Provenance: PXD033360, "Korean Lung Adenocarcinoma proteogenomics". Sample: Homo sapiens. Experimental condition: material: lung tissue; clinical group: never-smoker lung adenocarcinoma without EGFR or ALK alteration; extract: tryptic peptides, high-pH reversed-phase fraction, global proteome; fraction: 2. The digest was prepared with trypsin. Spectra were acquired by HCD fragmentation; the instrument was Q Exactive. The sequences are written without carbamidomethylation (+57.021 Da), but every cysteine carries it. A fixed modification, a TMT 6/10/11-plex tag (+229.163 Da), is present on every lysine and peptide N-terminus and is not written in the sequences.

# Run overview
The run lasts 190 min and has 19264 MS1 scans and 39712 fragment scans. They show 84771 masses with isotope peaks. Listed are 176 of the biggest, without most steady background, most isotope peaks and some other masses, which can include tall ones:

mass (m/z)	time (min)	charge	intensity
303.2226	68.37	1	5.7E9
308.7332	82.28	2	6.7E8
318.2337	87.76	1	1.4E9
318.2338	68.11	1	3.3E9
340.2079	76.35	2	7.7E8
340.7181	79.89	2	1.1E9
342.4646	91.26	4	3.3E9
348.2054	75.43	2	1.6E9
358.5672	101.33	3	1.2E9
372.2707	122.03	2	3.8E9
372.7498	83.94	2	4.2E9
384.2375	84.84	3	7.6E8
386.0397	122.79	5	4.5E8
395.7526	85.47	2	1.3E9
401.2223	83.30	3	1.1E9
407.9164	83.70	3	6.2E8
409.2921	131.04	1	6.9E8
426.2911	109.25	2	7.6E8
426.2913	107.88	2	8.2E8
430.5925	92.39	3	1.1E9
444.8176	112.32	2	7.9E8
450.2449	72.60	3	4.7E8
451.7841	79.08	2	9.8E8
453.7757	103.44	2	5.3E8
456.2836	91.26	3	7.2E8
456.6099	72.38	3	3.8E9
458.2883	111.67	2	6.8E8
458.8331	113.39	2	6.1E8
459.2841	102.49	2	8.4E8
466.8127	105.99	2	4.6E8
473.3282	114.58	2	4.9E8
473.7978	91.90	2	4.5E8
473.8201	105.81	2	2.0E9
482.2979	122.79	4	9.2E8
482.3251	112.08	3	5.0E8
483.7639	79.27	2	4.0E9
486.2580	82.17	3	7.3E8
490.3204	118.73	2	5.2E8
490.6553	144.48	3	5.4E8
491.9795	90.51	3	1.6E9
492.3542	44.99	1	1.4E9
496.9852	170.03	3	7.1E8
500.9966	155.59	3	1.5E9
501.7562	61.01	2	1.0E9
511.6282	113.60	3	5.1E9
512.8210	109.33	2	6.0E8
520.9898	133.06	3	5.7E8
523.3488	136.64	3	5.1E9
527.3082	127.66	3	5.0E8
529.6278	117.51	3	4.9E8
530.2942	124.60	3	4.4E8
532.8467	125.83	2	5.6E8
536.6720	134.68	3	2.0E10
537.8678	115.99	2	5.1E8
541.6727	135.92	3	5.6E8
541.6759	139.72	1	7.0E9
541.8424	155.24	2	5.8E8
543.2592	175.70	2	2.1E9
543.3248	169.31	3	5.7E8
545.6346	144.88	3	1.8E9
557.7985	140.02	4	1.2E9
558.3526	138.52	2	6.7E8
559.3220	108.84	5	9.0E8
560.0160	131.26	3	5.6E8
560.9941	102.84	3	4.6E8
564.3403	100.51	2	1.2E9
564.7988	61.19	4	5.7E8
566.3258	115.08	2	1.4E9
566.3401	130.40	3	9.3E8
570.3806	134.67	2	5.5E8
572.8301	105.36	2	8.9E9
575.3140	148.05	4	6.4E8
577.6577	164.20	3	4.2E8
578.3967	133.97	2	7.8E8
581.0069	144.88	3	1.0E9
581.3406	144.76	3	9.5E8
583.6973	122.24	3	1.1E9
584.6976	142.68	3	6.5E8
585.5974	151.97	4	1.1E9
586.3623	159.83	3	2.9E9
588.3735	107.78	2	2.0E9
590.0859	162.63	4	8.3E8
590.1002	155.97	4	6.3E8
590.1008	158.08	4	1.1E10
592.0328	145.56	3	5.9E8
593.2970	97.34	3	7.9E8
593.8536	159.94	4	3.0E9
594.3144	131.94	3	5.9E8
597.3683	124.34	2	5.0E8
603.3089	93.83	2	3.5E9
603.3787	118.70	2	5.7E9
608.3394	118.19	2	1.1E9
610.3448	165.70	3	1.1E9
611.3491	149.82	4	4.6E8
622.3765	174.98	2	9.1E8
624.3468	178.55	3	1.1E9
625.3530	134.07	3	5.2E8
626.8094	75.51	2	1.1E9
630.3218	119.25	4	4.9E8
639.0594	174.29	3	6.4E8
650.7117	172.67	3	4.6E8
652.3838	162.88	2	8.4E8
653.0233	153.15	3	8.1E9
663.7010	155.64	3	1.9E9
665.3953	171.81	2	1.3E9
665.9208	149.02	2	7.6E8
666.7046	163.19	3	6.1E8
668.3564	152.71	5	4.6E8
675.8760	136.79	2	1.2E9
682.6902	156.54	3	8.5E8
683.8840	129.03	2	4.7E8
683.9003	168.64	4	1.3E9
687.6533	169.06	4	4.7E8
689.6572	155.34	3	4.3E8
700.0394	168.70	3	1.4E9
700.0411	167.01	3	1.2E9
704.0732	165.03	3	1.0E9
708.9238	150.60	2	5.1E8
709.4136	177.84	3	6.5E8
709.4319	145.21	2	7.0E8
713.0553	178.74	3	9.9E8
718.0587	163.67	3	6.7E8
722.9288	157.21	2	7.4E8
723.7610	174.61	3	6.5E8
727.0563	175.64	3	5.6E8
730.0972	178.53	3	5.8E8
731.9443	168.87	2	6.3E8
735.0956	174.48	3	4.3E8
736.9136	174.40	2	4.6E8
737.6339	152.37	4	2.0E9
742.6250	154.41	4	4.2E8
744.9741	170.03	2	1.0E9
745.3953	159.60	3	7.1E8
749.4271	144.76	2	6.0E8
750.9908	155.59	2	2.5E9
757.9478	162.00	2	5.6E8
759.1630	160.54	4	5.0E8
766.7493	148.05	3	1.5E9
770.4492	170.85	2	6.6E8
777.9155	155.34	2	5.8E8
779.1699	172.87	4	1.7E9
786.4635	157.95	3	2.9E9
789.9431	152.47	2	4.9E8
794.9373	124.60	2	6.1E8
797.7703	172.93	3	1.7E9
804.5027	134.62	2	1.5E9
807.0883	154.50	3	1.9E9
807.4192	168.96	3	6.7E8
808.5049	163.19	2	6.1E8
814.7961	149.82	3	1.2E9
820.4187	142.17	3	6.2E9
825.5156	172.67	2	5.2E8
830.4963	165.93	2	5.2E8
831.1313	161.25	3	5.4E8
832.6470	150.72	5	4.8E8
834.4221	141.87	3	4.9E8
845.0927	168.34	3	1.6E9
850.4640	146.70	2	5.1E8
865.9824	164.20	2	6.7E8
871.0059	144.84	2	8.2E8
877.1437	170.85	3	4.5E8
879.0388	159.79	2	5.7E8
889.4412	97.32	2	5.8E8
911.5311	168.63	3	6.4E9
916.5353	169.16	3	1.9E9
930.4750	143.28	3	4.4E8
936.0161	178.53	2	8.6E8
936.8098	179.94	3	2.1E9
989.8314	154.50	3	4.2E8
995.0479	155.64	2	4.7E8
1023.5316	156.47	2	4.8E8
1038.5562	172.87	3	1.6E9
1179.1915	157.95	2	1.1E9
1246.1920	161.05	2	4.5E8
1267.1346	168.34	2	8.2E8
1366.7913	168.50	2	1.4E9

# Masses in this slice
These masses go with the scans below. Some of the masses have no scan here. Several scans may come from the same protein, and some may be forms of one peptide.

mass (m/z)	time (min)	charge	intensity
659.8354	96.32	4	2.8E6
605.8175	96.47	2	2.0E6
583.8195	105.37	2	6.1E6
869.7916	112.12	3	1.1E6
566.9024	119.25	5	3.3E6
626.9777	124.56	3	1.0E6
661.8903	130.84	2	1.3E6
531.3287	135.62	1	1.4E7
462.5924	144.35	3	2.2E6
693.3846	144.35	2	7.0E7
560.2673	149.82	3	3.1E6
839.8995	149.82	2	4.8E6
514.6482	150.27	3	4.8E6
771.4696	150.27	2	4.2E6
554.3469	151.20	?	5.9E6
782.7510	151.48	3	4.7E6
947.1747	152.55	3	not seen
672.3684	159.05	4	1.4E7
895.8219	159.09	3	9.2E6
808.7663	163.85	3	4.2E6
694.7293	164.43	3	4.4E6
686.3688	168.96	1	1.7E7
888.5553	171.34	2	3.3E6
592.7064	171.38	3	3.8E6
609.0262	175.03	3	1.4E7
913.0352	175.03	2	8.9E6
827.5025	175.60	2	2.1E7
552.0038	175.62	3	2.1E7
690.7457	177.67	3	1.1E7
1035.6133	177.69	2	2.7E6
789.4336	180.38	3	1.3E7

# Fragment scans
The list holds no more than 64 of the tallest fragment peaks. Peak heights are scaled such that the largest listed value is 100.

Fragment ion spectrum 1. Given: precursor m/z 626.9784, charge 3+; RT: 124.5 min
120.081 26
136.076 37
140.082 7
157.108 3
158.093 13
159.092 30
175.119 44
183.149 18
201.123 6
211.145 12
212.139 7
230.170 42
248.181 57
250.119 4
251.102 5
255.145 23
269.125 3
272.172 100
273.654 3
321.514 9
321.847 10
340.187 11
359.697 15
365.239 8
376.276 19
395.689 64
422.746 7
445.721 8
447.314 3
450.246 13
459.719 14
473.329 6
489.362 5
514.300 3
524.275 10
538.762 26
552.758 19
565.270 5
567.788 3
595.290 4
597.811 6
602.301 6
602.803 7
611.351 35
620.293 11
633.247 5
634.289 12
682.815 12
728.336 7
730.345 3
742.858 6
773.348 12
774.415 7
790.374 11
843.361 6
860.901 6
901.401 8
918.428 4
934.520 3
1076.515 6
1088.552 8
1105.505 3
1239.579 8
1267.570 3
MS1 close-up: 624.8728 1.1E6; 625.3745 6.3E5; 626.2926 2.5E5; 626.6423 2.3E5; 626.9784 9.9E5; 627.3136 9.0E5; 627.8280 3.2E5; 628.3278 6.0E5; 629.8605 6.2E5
Candidate sequences: {"CREDQWYPLEPR picked at isotope +1": 0.99}
Explained peaks:
136.076,imm(Y)
157.108,y1-H2O
158.093,y1-NH3
159.092,imm(W)
175.119,y1
183.149,internal PL-CO
211.145,internal PL
230.170,cleaved tag
255.145,y2-NH3
272.172,y2
273.654,b2 2+
340.187,internal PLE
395.689,b4 2+
459.719,b5 2+
514.300,y4
552.758,b6 2+
611.351,y5
634.289,b7 2+
682.815,b8 2+
773.348,b4-NH3
774.415,y6
790.374,b4
901.401,b5-NH3
918.428,b5
1088.552,y8
1239.579,a7
1267.570,b7

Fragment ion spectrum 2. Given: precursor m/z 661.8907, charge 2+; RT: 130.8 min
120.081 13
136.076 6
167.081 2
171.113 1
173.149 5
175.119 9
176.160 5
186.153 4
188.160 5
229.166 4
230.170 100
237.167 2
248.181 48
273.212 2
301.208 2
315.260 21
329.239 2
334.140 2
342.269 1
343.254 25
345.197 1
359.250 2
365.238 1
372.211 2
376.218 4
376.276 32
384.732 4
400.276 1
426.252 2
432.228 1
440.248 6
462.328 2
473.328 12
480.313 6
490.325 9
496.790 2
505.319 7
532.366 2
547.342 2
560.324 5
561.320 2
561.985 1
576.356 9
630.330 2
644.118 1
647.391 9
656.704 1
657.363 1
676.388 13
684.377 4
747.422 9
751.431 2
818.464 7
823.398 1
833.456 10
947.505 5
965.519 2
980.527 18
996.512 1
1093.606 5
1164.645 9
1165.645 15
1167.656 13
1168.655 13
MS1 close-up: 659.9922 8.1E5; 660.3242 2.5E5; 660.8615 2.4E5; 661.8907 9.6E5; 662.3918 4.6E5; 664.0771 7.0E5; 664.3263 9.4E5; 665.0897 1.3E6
Candidate sequences: {"IFGEAAEK": 0.99}
Explained peaks:
120.081,imm(F)
230.170,cleaved tag
315.260,a1
334.140,internal FGE
343.254,b1
359.250,y1-NH3
376.276,y1
462.328,a2
490.325,b2
505.319,y2
547.342,b3
576.356,y3
647.391,y4
676.388,b4
747.422,b5
818.464,b6
833.456,y6
947.505,b7
980.527,y7

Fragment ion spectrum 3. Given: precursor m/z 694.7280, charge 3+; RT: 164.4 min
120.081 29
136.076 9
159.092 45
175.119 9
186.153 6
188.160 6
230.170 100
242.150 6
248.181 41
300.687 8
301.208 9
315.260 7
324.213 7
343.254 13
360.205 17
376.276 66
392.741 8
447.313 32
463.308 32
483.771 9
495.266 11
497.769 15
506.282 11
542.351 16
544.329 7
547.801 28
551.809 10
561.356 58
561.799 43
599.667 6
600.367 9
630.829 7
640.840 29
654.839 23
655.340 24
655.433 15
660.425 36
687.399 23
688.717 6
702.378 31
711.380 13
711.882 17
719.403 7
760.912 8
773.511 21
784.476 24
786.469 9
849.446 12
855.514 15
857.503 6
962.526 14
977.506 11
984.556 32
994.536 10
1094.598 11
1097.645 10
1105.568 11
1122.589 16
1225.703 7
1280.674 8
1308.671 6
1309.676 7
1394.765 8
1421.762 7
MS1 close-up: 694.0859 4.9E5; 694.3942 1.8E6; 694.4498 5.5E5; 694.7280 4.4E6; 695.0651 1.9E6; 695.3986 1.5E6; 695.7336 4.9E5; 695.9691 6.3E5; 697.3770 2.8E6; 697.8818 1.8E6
Candidate sequences: {"AFRDFQQWLVNAK picked at isotope +1": 0.99}
Explained peaks:
120.081,imm(F)
159.092,imm(W)
230.170,cleaved tag
301.208,b1
360.205,b4 2+
376.276,y1
447.313,y2
497.769,b6 2+
544.329,y7 2+
561.356,y3
561.799,b7 2+
654.839,b8 2+
655.340,b8 2+ isotope
660.425,y4
688.717,parent-NH3 3+
702.378,b4-NH3
711.380,b9 2+
711.882,b9 2+ isotope
719.403,b4
760.912,b10 2+
773.511,y5
849.446,b5-NH3
977.506,b6-NH3
994.536,b6
1094.598,a7
1105.568,b7-NH3
1122.589,b7
1280.674,a8
1308.671,b8
1309.676,b8 isotope
1421.762,b9

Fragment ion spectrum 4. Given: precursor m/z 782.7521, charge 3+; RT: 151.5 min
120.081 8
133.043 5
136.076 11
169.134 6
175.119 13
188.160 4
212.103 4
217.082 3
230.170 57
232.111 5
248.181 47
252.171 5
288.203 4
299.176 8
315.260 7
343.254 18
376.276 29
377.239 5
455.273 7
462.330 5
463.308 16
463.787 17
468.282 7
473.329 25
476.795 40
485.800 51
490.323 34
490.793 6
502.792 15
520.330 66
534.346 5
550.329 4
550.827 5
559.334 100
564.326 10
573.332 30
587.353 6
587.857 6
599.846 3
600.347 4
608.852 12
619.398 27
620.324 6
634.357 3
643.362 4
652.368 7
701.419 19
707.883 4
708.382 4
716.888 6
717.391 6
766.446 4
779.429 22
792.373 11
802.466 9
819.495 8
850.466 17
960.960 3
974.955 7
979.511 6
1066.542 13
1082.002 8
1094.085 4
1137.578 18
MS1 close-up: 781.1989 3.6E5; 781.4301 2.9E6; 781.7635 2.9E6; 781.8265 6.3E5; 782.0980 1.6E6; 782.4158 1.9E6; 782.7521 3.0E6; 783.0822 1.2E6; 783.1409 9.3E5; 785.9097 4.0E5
Candidate sequences: {"LFPNTM[Oxidation]LFASEACVGSK": 0.90}
Explained peaks:
120.081,imm(F)
133.043,imm(C(cam))
230.170,cleaved tag
315.260,a1
343.254,b1
376.276,y1
462.330,a2
463.308,y2
490.323,b2
520.330,y3
619.398,y4
701.419,b4
779.429,y5
802.466,b5
850.466,y6
979.511,y7
1066.542,y8
1137.578,y9

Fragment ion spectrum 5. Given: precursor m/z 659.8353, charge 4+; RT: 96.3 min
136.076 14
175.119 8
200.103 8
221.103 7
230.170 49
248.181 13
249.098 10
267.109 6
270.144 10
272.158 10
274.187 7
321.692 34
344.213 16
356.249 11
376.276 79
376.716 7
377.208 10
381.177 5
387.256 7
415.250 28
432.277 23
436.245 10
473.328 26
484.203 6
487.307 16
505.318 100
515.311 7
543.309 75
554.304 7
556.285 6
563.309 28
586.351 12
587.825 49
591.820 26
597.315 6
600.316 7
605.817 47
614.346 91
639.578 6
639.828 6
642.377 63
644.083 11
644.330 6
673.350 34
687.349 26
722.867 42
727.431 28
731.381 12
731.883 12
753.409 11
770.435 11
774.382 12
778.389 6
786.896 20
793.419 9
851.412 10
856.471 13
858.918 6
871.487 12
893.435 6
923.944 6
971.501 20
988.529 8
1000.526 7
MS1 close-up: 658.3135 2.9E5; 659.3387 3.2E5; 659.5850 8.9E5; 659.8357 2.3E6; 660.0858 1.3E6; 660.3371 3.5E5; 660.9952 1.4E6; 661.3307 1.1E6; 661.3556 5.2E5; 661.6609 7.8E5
Candidate sequences: {"NAQAIEDM[Oxidation]VGYAQETQHEK": 0.90}
Explained peaks:
136.076,imm(Y)
200.103,internal AQ
230.170,cleaved tag
249.098,internal HE-H2O
267.109,internal HE
321.692,y3 2+
344.213,b1
376.276,y1
376.716,y4-H2O 2+
377.208,y4-NH3 2+
387.256,a2
415.250,b2
436.245,y5 2+
487.307,y2-H2O
505.318,y2
515.311,a3
543.309,b3
556.285,y7-NH3 2+
586.351,a4
597.315,b4-NH3
600.316,y8 2+
614.346,b4
642.377,y3
727.431,b5
753.409,y4-NH3
770.435,y4
856.471,b6
871.487,y5
971.501,b7
1000.526,y6

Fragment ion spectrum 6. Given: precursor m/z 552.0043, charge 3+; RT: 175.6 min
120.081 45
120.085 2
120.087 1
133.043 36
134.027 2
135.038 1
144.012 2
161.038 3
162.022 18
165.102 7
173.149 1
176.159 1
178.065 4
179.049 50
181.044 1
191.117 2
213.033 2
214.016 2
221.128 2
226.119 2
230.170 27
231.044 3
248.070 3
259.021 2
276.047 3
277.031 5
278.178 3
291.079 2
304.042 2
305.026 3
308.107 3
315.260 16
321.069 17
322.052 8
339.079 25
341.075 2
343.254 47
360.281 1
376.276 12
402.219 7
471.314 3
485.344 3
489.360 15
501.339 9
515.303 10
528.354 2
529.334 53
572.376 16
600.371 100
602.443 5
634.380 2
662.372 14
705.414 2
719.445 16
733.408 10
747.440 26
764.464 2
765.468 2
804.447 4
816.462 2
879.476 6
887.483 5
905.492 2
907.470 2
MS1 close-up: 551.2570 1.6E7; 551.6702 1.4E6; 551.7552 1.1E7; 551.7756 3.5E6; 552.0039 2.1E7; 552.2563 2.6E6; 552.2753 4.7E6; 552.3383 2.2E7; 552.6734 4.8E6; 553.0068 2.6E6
Candidate sequences: {"GDLFAATFLIK": 0.99}
Explained peaks:
120.081,imm(F)
230.170,cleaved tag
376.276,y1
402.219,b2
489.360,y2
515.303,b3
602.443,y3
634.380,a4
662.372,b4
705.414,a5
733.408,b5
804.447,b6
887.483,b7-H2O
905.492,b7

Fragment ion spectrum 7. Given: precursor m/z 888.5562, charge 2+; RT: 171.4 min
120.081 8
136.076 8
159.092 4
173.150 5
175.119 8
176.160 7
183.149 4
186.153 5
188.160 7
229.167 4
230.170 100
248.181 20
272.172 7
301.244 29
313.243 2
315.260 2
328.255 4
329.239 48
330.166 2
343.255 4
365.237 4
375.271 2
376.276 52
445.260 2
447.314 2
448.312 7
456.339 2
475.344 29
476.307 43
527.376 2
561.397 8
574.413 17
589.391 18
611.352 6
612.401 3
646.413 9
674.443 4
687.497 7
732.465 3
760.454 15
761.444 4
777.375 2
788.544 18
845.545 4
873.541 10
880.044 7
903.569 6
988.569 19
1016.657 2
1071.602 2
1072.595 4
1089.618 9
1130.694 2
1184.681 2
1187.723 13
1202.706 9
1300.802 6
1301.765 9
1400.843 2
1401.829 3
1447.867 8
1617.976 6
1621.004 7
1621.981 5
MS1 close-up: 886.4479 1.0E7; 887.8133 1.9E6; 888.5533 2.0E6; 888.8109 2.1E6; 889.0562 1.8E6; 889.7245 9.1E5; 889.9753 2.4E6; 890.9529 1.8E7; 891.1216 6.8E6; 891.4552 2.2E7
Candidate sequences: {"VFIGNLN[Deamidated]TLVVK": 0.99}
Explained peaks:
120.081,imm(F)
230.170,cleaved tag
301.244,a1
329.239,b1
330.166,internal LN[Deamidated]T
376.276,y1
448.312,a2
475.344,y2
476.307,b2
561.397,a3
574.413,y3
589.391,b3
646.413,b4
687.497,y4
732.465,a5
760.454,b5
788.544,y5
845.545,a6
873.541,b6
880.044,parent-NH3 2+
903.569,y6
988.569,b7
1016.657,y7
1071.602,b8-H2O
1072.595,b8-NH3
1089.618,b8
1130.694,y8
1184.681,b9-H2O
1187.723,y9
1202.706,b9
1300.802,y10
1301.765,b10
1400.843,b11
1447.867,y11

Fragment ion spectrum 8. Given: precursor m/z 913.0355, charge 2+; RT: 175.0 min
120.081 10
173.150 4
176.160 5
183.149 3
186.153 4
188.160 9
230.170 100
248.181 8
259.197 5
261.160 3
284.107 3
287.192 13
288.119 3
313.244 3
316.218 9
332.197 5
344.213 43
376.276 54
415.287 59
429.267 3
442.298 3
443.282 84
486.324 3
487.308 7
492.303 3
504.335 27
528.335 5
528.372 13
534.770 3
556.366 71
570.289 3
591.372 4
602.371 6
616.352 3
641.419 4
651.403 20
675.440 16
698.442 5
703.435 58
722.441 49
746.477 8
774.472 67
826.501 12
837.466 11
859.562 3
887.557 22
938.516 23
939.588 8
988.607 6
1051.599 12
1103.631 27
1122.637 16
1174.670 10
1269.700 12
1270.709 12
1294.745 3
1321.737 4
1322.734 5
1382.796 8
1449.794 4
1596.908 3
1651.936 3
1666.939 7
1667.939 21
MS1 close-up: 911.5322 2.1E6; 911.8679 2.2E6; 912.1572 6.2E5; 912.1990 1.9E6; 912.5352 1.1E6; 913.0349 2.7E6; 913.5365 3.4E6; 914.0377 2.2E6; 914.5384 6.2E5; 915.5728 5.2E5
Candidate sequences: {"GGVLFAITDAFQK": 0.99}
Explained peaks:
120.081,imm(F)
230.170,cleaved tag
259.197,a1
261.160,internal LF
287.192,b1
288.119,internal TDA
316.218,a2
332.197,internal LFA
344.213,b2
376.276,y1
415.287,a3
443.282,b3
486.324,y2-H2O
487.308,y2-NH3
504.335,y2
528.372,a4
556.366,b4
651.403,y3
675.440,a5
703.435,b5
722.441,y4
746.477,a6
774.472,b6
837.466,y5
859.562,a7
887.557,b7
938.516,y6
988.607,b8
1051.599,y7
1103.631,b9
1122.637,y8
1174.670,b10
1269.700,y9
1270.709,y9 isotope
1321.737,b11
1322.734,b11 isotope
1382.796,y10
1449.794,b12

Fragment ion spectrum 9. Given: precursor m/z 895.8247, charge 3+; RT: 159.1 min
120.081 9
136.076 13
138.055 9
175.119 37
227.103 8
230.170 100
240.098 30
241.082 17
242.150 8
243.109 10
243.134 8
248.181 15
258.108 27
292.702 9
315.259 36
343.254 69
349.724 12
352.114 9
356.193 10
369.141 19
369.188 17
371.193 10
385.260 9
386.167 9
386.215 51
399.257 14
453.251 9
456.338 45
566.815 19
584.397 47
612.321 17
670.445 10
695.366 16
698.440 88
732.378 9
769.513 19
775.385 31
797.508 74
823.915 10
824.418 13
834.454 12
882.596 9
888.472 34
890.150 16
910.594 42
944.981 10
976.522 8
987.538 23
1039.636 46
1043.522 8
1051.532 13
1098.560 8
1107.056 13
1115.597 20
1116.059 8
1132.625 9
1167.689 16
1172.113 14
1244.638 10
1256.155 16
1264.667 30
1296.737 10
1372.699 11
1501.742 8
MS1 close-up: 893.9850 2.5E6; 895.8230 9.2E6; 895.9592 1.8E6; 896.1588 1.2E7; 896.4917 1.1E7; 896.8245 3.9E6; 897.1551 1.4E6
Candidate sequences: {"LLQNVLEQEQEQVLYSRPNR": 0.99}
Explained peaks:
136.076,imm(Y)
175.119,y1
230.170,cleaved tag
240.098,internal EQ-H2O
242.150,internal LQ
243.109,internal QN
243.134,internal LE
258.108,internal EQ
315.259,a1
343.254,b1
356.193,internal LQN
369.188,y3-NH3
371.193,internal LEQ
386.167,internal QEQ
386.215,y3
453.251,y7 2+
456.338,b2
566.815,y9 2+
584.397,b3
612.321,y5-NH3
670.445,a4
695.366,y11 2+
698.440,b4
769.513,a5
775.385,y6-NH3
797.508,b5
823.915,y13 2+
824.418,y13 2+ isotope
882.596,a6
888.472,y7-NH3
890.150,parent-NH3 3+
910.594,b6
944.981,y15 2+
987.538,y8-NH3
1039.636,b7
1051.532,y17 2+
1107.056,y18-NH3 2+
1115.597,y9-NH3
1132.625,y9
1167.689,b8
1172.113,y19 2+
1244.638,y10-NH3
1296.737,b9
1372.699,y11-NH3
1501.742,y12-NH3

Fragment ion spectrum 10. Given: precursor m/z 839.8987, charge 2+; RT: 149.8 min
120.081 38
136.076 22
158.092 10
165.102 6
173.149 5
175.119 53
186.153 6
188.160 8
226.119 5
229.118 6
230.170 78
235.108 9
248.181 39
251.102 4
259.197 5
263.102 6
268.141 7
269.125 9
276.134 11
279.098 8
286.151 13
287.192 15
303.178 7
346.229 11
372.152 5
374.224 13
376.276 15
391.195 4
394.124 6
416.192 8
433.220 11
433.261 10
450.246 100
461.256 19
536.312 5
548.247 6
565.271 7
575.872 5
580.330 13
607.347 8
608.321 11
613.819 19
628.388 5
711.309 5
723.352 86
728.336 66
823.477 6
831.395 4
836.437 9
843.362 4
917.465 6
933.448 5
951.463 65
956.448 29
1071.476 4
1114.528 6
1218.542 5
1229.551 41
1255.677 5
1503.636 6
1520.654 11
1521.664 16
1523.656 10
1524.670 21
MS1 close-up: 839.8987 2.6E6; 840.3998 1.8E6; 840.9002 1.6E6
Candidate sequences: {"GSSFDLDYDFQR": 0.99}
Explained peaks:
120.081,imm(F)
136.076,imm(Y)
158.092,y1-NH3
175.119,y1
229.118,internal DL
230.170,cleaved tag
235.108,internal SF
251.102,internal DY-CO
259.197,a1
263.102,internal FD
276.134,internal FQ
279.098,internal DY
286.151,y2-NH3
287.192,b1
303.178,y2
346.229,a2
374.224,b2
394.124,internal DYD
433.220,y3-NH3
433.261,a3
450.246,y3
461.256,b3
548.247,y4-NH3
565.271,y4
580.330,a4
608.321,b4
711.309,y5-NH3
723.352,b5
728.336,y5
831.395,parent-NH3 2+
836.437,b6
843.362,y6
933.448,b7-H2O
951.463,b7
956.448,y7
1071.476,y8
1114.528,b8
1218.542,y9
1229.551,b9

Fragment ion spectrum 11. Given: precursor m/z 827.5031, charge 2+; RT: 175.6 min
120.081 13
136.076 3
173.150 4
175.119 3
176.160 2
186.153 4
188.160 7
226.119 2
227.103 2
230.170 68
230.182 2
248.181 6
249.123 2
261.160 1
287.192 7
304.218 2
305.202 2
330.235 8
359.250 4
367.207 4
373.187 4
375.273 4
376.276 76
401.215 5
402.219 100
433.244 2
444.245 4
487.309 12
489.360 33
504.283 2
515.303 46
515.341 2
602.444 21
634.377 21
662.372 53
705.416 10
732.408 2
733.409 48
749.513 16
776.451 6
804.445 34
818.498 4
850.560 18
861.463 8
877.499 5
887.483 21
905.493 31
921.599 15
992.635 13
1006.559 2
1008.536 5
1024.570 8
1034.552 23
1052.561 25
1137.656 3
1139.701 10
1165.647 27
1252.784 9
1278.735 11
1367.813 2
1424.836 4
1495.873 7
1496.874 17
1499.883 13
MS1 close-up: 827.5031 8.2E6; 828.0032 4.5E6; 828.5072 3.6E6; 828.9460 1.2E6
The same neutral mass as scan 6, at another charge and at about the same time. The peaks in common include that scan's b3, b4, b5, b6, b7, y1, y2 and y3.
Candidate sequences: {"GDLFAATFLIK": 0.99}
Explained peaks:
120.081,imm(F)
230.170,cleaved tag
249.123,internal TF
261.160,internal LF
287.192,b1
359.250,y1-NH3
376.276,y1
402.219,b2
433.244,internal ATFL
487.309,a3
489.360,y2
515.303,b3
602.444,y3
634.377,a4
662.372,b4
705.416,a5
733.409,b5
749.513,y4
776.451,a6
804.445,b6
818.498,parent-H2O 2+
850.560,y5
877.499,a7
887.483,b7-H2O
905.493,b7
921.599,y6
992.635,y7
1024.570,a8
1034.552,b8-H2O
1052.561,b8
1137.656,a9
1139.701,y8
1165.647,b9
1252.784,y9
1278.735,b10
1367.813,y10

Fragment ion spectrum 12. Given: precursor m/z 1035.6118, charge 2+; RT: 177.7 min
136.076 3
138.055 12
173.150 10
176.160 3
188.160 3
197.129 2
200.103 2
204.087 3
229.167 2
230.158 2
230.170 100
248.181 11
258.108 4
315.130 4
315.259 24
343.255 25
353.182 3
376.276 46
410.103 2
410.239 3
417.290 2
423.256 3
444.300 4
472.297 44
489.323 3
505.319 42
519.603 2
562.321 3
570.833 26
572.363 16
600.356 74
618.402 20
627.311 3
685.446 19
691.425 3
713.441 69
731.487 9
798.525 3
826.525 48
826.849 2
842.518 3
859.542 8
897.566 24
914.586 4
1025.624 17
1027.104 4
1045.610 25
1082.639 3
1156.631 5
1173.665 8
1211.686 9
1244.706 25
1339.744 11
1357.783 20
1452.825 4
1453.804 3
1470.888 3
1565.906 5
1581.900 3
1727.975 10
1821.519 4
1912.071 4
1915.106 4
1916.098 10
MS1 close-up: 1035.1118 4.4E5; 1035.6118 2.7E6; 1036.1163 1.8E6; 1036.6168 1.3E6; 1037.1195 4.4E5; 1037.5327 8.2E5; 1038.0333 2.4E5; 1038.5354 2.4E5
Candidate sequences: {"IEQIIAQGEQLIEK": 0.99}
Explained peaks:
200.103,internal AQ
230.170,cleaved tag
258.108,internal EQ
315.130,internal QGE
315.259,a1
343.255,b1
376.276,y1
444.300,a2
472.297,b2
505.319,y2
572.363,a3
600.356,b3
618.402,y3
685.446,a4
713.441,b4
731.487,y4
798.525,a5
826.525,b5
842.518,y5-NH3
859.542,y5
897.566,b6
1025.624,b7
1027.104,parent-NH3 2+
1045.610,y7
1082.639,b8
1173.665,y8
1211.686,b9
1244.706,y9
1339.744,b10
1357.783,y10
1452.825,b11
1565.906,b12
1581.900,y12-NH3
1727.975,y13

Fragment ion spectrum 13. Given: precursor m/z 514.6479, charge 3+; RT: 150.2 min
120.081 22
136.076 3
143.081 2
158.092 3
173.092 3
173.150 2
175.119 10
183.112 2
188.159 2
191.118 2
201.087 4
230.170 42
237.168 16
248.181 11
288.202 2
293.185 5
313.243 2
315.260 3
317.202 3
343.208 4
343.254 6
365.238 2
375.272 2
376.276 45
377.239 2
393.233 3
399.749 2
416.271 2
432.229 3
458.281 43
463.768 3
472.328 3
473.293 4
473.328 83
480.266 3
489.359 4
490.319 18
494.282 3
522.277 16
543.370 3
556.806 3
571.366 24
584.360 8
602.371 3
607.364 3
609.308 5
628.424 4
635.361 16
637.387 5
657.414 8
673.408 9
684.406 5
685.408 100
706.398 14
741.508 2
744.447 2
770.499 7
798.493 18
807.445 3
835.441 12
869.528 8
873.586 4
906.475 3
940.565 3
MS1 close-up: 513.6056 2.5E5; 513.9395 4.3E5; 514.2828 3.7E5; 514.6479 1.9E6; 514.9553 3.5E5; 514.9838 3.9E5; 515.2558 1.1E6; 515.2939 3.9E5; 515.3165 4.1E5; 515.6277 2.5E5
Candidate sequences: {"LDINLAAEPK": 0.99}
Explained peaks:
143.081,internal AA
173.092,internal AE-CO
201.087,internal AE
230.170,cleaved tag
237.168,y2 2+
315.260,a1
343.254,b1
376.276,y1
458.281,b2
473.328,y2
543.370,a3
571.366,b3
584.360,y3-H2O
602.371,y3
657.414,a4
673.408,y4
685.408,b4
744.447,y5
770.499,a5
798.493,b5
869.528,b6
940.565,b7

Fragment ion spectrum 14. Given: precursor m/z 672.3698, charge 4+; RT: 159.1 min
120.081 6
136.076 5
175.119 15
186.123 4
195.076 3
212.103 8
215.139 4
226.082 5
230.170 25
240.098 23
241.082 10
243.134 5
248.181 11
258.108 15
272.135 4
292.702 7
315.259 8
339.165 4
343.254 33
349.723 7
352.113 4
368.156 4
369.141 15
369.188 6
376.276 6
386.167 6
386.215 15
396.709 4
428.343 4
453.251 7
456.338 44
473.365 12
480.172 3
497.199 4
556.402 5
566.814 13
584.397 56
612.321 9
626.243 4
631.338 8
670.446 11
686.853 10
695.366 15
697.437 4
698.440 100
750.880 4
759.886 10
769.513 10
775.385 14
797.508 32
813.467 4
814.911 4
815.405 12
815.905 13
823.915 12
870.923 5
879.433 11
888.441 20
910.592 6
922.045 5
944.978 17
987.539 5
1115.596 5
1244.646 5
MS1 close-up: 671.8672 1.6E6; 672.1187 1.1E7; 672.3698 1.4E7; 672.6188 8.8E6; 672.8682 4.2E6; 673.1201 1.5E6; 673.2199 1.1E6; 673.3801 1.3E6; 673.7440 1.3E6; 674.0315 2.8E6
Candidate sequences: {"LLQNVLEQEQEQVLYSRPNR picked at isotope +1": 0.99}
Explained peaks:
136.076,imm(Y)
175.119,y1
212.103,internal PN
215.139,internal LE-CO
230.170,cleaved tag
240.098,internal EQ-H2O
243.134,internal LE
258.108,internal EQ
272.135,y2-NH3
315.259,a1
343.254,b1
368.156,internal QEQ-H2O
369.188,y3-NH3
386.167,internal QEQ
386.215,y3
396.709,y6 2+
428.343,a2
453.251,y7 2+
456.338,b2
556.402,a3
566.814,y9 2+
584.397,b3
612.321,y5-NH3
631.338,y10 2+
670.446,a4
686.853,y11-NH3 2+
695.366,y11 2+
698.440,b4
750.880,y12-H2O 2+
759.886,y12 2+
769.513,a5
775.385,y6-NH3
797.508,b5
814.911,y13-H2O 2+
815.405,y13-NH3 2+
815.905,y13-NH3 2+ isotope
823.915,y13 2+
879.433,y14-H2O 2+
888.441,y14 2+
910.592,b6
944.978,y15 2+
987.539,y8-NH3
1115.596,y9-NH3
1244.646,y10-NH3

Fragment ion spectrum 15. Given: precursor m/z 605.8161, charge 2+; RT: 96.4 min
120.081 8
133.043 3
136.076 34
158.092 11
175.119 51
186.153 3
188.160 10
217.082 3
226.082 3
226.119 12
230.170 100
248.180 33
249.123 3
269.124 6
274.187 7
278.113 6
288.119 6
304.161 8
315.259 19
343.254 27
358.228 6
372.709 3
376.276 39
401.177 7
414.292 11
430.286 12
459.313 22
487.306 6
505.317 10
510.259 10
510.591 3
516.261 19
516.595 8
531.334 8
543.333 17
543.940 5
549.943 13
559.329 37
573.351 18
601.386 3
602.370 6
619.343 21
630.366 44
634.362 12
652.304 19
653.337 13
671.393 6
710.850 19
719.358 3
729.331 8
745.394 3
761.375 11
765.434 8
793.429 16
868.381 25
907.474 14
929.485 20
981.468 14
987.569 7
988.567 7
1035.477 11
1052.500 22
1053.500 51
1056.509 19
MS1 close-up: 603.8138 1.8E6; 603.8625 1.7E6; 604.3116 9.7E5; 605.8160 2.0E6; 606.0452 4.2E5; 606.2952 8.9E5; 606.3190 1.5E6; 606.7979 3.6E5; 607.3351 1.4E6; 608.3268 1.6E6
Candidate sequences: {"LSEAYNER": 0.99}
Explained peaks:
136.076,imm(Y)
158.092,y1-NH3
175.119,y1
230.170,cleaved tag
288.119,internal SEA
304.161,y2
315.259,a1
343.254,b1
401.177,y3-NH3
430.286,b2
531.334,a3
559.329,b3
602.370,a4
630.366,b4
652.304,y5
765.434,a5
793.429,b5
868.381,y7
907.474,b6

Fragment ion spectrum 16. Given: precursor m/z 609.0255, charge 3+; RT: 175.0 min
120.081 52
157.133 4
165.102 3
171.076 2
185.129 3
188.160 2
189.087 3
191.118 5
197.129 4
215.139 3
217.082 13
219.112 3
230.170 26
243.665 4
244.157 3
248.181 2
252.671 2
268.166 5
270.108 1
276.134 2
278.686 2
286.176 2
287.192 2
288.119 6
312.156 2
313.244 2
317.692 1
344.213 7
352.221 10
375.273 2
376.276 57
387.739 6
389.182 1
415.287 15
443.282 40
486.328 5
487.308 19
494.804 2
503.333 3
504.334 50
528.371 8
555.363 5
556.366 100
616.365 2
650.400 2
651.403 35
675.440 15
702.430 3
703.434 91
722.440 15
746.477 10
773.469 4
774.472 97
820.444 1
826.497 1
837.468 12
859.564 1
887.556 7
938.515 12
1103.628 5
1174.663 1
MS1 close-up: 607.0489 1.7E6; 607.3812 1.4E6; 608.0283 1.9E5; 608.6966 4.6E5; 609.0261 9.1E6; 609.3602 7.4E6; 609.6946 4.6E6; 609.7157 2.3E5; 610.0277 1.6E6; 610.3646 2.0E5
The same neutral mass as scan 8, in a different charge state and at about the same time. Recurring here: scan 8's b9, b10, y1, y2, y3, y4, y5 and y6.
Candidate sequences: {"GGVLFAITDAFQK": 0.99}
Explained peaks:
120.081,imm(F)
157.133,internal AI-CO
185.129,internal AI
189.087,internal TD-CO
191.118,internal FA-CO
197.129,internal IT-H2O
215.139,internal IT
217.082,internal TD
219.112,internal FA
230.170,cleaved tag
244.157,y2-NH3 2+
252.671,y2 2+
268.166,internal AIT-H2O
270.108,internal TDA-H2O
276.134,internal FQ
286.176,internal AIT
287.192,b1
288.119,internal TDA
317.692,y3-NH3 2+
344.213,b2
376.276,y1
415.287,a3
443.282,b3
486.328,y2-H2O
487.308,y2-NH3
504.334,y2
528.371,a4
556.366,b4
651.403,y3
675.440,a5
703.434,b5
722.440,y4
746.477,a6
774.472,b6
820.444,y5-NH3
837.468,y5
859.564,a7
887.556,b7
938.515,y6
1103.628,b9
1174.663,b10

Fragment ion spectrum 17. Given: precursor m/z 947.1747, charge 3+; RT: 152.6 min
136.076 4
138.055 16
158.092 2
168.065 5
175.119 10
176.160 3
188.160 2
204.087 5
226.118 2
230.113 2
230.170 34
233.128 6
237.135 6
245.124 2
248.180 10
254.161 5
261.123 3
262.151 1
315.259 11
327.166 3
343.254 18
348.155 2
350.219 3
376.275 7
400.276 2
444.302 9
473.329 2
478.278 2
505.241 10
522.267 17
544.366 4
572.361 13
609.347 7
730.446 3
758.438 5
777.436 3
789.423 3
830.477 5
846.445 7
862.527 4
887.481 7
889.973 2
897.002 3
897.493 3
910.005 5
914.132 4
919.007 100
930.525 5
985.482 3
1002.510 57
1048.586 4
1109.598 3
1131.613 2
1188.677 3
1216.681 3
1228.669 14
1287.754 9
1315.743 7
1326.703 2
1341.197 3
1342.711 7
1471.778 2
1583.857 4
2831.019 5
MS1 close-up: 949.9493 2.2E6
Candidate sequences: {"ITQWEDPRLQNPAITGPAVPYSR picked at isotope +1": 0.99}
Explained peaks:
136.076,imm(Y)
158.092,y1-NH3
175.119,y1
226.118,internal GPA
230.113,internal TQ
230.170,cleaved tag
233.128,internal PY-CO
245.124,y2-NH3
254.161,internal PR
261.123,internal PY
262.151,y2
315.259,a1
327.166,internal TGPA
343.254,b1
348.155,internal PYS
444.302,b2
505.241,y4-NH3
522.267,y4
544.366,a3
572.361,b3
609.347,internal PRLQN
730.446,a4
758.438,b4
789.423,y7
846.445,y8
887.481,b5
889.973,b13 2+
910.005,y17-H2O 2+
919.007,y17 2+
985.482,b6-NH3
1002.510,b6
1109.598,b18 2+
1131.613,y11
1228.669,y12
1342.711,y13
1583.857,y15

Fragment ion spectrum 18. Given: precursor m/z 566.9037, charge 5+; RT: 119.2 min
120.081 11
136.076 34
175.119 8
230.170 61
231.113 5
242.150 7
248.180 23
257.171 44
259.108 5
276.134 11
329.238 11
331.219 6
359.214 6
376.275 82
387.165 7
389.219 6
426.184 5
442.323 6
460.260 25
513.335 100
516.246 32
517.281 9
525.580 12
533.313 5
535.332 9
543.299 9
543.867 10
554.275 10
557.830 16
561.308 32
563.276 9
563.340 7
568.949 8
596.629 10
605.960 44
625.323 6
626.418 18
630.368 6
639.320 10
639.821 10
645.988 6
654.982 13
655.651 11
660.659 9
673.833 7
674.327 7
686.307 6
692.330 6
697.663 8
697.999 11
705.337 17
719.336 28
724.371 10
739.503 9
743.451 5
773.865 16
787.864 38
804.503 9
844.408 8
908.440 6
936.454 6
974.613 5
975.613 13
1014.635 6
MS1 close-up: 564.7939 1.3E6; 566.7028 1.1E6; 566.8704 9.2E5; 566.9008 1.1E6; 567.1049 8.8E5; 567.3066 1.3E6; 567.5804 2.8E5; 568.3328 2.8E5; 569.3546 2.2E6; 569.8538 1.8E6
Candidate sequences: {"TETYPDRGQCHLQFQLIHK picked at isotope +1": 0.99}
Explained peaks:
120.081,imm(F)
136.076,imm(Y)
230.170,cleaved tag
242.150,internal LQ
257.171,y2 2+
276.134,internal QF
331.219,b1
376.275,y1
389.219,internal LQF
460.260,b2
513.335,y2
525.580,b11 3+
533.313,a3
543.299,b3-H2O
561.308,b3
563.276,b12 3+
563.340,y7-NH3 2+
605.960,b13 3+
626.418,y3
639.320,b9 2+
639.821,b9 2+ isotope
654.982,b14 3+
697.663,b15 3+
697.999,b15 3+ isotope
719.336,b10 2+
724.371,b4
739.503,y4
787.864,b11 2+
844.408,b12 2+
908.440,b13 2+
936.454,b6
1014.635,y6

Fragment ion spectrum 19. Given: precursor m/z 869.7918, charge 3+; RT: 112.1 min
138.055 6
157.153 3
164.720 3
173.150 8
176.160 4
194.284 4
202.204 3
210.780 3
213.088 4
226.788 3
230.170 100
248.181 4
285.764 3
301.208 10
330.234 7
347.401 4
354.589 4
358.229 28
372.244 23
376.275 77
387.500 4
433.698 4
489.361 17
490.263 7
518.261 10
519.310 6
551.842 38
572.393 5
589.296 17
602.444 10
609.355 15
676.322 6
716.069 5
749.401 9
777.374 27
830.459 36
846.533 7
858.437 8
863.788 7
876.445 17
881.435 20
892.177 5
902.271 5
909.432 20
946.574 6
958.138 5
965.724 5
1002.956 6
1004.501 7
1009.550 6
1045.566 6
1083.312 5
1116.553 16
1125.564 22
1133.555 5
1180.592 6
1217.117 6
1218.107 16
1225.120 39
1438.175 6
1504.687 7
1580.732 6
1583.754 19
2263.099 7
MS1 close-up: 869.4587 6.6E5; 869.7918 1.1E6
Candidate sequences: {"QCASTVQQQEDRTNELLK picked at isotope +1": 0.98}
Explained peaks:
230.170,cleaved tag
330.234,a1
358.229,b1
376.275,y1
489.361,y2
490.263,a2
518.261,b2
551.842,y7 2+
589.296,b3
602.444,y3
609.355,y8 2+
676.322,b4
777.374,b5
858.437,b6-H2O
863.788,parent-NH3 3+
876.445,b6
946.574,y6
1002.956,b15 2+
1004.501,b7
1009.550,y15 2+
1116.553,y17-NH3 2+
1504.687,b11

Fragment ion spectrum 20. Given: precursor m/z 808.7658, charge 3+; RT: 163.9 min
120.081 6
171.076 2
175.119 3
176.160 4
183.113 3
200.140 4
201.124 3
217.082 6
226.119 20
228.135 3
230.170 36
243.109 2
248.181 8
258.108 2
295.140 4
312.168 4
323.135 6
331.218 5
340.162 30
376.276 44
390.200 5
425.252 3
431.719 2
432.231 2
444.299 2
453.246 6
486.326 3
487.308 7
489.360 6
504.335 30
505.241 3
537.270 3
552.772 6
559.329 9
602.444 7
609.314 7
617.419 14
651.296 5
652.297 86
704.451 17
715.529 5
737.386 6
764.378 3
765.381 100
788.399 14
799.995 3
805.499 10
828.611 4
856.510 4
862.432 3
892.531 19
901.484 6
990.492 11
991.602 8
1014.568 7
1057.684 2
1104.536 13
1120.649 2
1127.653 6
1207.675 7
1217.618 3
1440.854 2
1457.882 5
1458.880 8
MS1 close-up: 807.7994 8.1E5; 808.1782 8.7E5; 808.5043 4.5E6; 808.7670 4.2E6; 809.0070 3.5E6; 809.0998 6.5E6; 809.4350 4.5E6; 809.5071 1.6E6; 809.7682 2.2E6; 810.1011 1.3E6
Candidate sequences: {"CFDIPQNISEVSTSLQK": 0.99}
Explained peaks:
120.081,imm(F)
183.113,internal IS-H2O
200.140,internal NI-CO
201.124,internal IS
217.082,internal SE
226.119,internal PQ
228.135,internal NI
230.170,cleaved tag
243.109,internal QN
340.162,internal PQN
376.276,y1
390.200,b1
453.246,internal IPQN
486.326,y2-H2O
487.308,y2-NH3
504.335,y2
537.270,b2
617.419,y3
652.297,b3
704.451,y4
737.386,a4
765.381,b4
805.499,y5
862.432,b5
892.531,y6
990.492,b6
991.602,y7
1104.536,b7
1120.649,y8
1207.675,y9
1217.618,b8
Looks chimeric with: TLDNDILLIK (2+), giving b2 444.299, y2 489.360, b3 559.329, y3 602.444, y4 715.529, b5 788.399, y5 828.611, b6 901.484, b7 1014.568, y7 1057.684, b8 1127.653

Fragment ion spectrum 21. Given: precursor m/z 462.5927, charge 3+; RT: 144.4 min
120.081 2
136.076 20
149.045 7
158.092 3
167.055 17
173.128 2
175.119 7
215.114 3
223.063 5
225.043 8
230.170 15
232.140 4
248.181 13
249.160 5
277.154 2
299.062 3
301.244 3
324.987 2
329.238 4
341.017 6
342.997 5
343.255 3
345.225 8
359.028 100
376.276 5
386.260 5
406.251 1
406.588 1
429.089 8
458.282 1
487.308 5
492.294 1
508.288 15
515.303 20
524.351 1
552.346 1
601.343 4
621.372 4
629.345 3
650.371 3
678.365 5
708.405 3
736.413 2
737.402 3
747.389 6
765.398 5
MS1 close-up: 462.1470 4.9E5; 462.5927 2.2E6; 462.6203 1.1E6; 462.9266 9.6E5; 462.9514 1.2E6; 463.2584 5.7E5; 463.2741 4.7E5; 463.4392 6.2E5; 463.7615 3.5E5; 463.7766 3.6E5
Candidate sequences: {"VGEYSLYIGR": 0.99}
Explained peaks:
136.076,imm(Y)
158.092,y1-NH3
175.119,y1
215.114,y2-NH3
230.170,cleaved tag
232.140,y2
301.244,a1
329.238,b1
345.225,y3
386.260,b2
487.308,a3
508.288,y4
515.303,b3
621.372,y5
650.371,a4
678.365,b4
708.405,y6
737.402,a5
747.389,b5-H2O
765.398,b5

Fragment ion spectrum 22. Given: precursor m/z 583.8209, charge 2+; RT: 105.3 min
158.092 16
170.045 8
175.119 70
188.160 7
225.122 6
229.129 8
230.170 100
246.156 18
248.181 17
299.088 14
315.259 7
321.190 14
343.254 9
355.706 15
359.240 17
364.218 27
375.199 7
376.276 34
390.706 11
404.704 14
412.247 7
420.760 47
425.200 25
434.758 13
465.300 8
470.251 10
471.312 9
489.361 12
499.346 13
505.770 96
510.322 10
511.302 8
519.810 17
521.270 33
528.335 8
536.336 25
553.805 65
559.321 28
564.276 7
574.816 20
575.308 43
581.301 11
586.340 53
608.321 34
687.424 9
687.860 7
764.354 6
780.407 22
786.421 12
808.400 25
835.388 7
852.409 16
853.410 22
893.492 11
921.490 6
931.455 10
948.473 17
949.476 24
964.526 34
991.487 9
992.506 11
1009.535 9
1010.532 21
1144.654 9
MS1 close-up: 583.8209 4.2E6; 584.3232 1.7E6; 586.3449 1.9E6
Candidate sequences: {"TYNEALAR": 0.35}
Explained peaks:
158.092,y1-NH3
175.119,y1
229.129,y2-NH3
230.170,cleaved tag
246.156,y2
359.240,y3
559.321,y5
574.816,parent-H2O 2+
575.308,parent-NH3 2+
608.321,b3
780.407,a5
808.400,b5
893.492,a6
921.490,b6
964.526,a7
992.506,b7

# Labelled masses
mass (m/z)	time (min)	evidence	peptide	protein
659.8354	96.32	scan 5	NAQAIEDM[Oxidation]VGYAQETQHEK	PSMD1
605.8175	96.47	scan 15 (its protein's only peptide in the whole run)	LSEAYNER	SEPSECS (rests on one peptide)
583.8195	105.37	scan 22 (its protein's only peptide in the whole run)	TYNEALAR (only a guess)	UNC13D, if the peptide is right (rests on one peptide)
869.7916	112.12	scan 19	QCASTVQQQEDRTNELLK picked at isotope +1	SYNE1
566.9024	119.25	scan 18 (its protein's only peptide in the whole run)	TETYPDRGQCHLQFQLIHK picked at isotope +1	UNC13D (rests on one peptide)
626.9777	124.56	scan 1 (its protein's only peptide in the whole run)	CREDQWYPLEPR picked at isotope +1	UNC13D (rests on one peptide)
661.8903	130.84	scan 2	IFGEAAEK	NF1
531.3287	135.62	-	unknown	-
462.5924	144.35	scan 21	VGEYSLYIGR	APCS
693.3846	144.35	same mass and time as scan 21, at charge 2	VGEYSLYIGR	APCS
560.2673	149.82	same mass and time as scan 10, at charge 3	GSSFDLDYDFQR	a variant or close relative of HNRNPC
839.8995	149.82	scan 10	GSSFDLDYDFQR	a variant or close relative of HNRNPC
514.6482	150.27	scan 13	LDINLAAEPK	HNRNPC
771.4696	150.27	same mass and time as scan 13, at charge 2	LDINLAAEPK	HNRNPC
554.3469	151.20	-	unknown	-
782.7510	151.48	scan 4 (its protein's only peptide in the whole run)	LFPNTM[Oxidation]LFASEACVGSK	GBA1 (rests on one peptide)
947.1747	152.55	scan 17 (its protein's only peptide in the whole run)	ITQWEDPRLQNPAITGPAVPYSR picked at isotope +1	NEDD4L (rests on one peptide)
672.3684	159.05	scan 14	LLQNVLEQEQEQVLYSRPNR picked at isotope +1	SYNE1
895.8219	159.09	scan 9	LLQNVLEQEQEQVLYSRPNR	SYNE1
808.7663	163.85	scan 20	CFDIPQNISEVSTSLQK	SYNE1
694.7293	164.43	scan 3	AFRDFQQWLVNAK picked at isotope +1	SYNE1
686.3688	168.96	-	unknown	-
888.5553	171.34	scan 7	VFIGNLN[Deamidated]TLVVK	HNRNPC (or a close relative)
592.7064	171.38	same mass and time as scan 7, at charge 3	VFIGNLN[Deamidated]TLVVK	HNRNPC (or a close relative)
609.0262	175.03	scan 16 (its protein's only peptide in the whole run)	GGVLFAITDAFQK	COL15A1 (rests on one peptide)
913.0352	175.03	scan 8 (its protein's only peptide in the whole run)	GGVLFAITDAFQK	COL15A1 (rests on one peptide)
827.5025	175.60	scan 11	GDLFAATFLIK	ANKFY1
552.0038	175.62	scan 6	GDLFAATFLIK	ANKFY1
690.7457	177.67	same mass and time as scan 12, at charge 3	IEQIIAQGEQLIEK	SYNE1
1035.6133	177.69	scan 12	IEQIIAQGEQLIEK	SYNE1
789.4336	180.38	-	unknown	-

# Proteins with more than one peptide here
- Scans 1 and 18: 2 peptides of Protein unc-13 homolog D (UNC13D, Q70J99). These scans cover residues 255-285 of its 1090 residues. Scan 22 may belong here too.
- Scans 3, 9, 12, 14, 19 and 20: 5 peptides of Nesprin-1 (SYNE1, Q8NF91). These scans cover residues 3072-3084, 3090-3106, 6312-6331, 7250-7267 and 8163-8176 of its 8797 residues.
- Scans 7, 10 and 13: 3 peptides of Heterogeneous nuclear ribonucleoproteins C1/C2 (HNRNPC, P07910) or of its close relatives.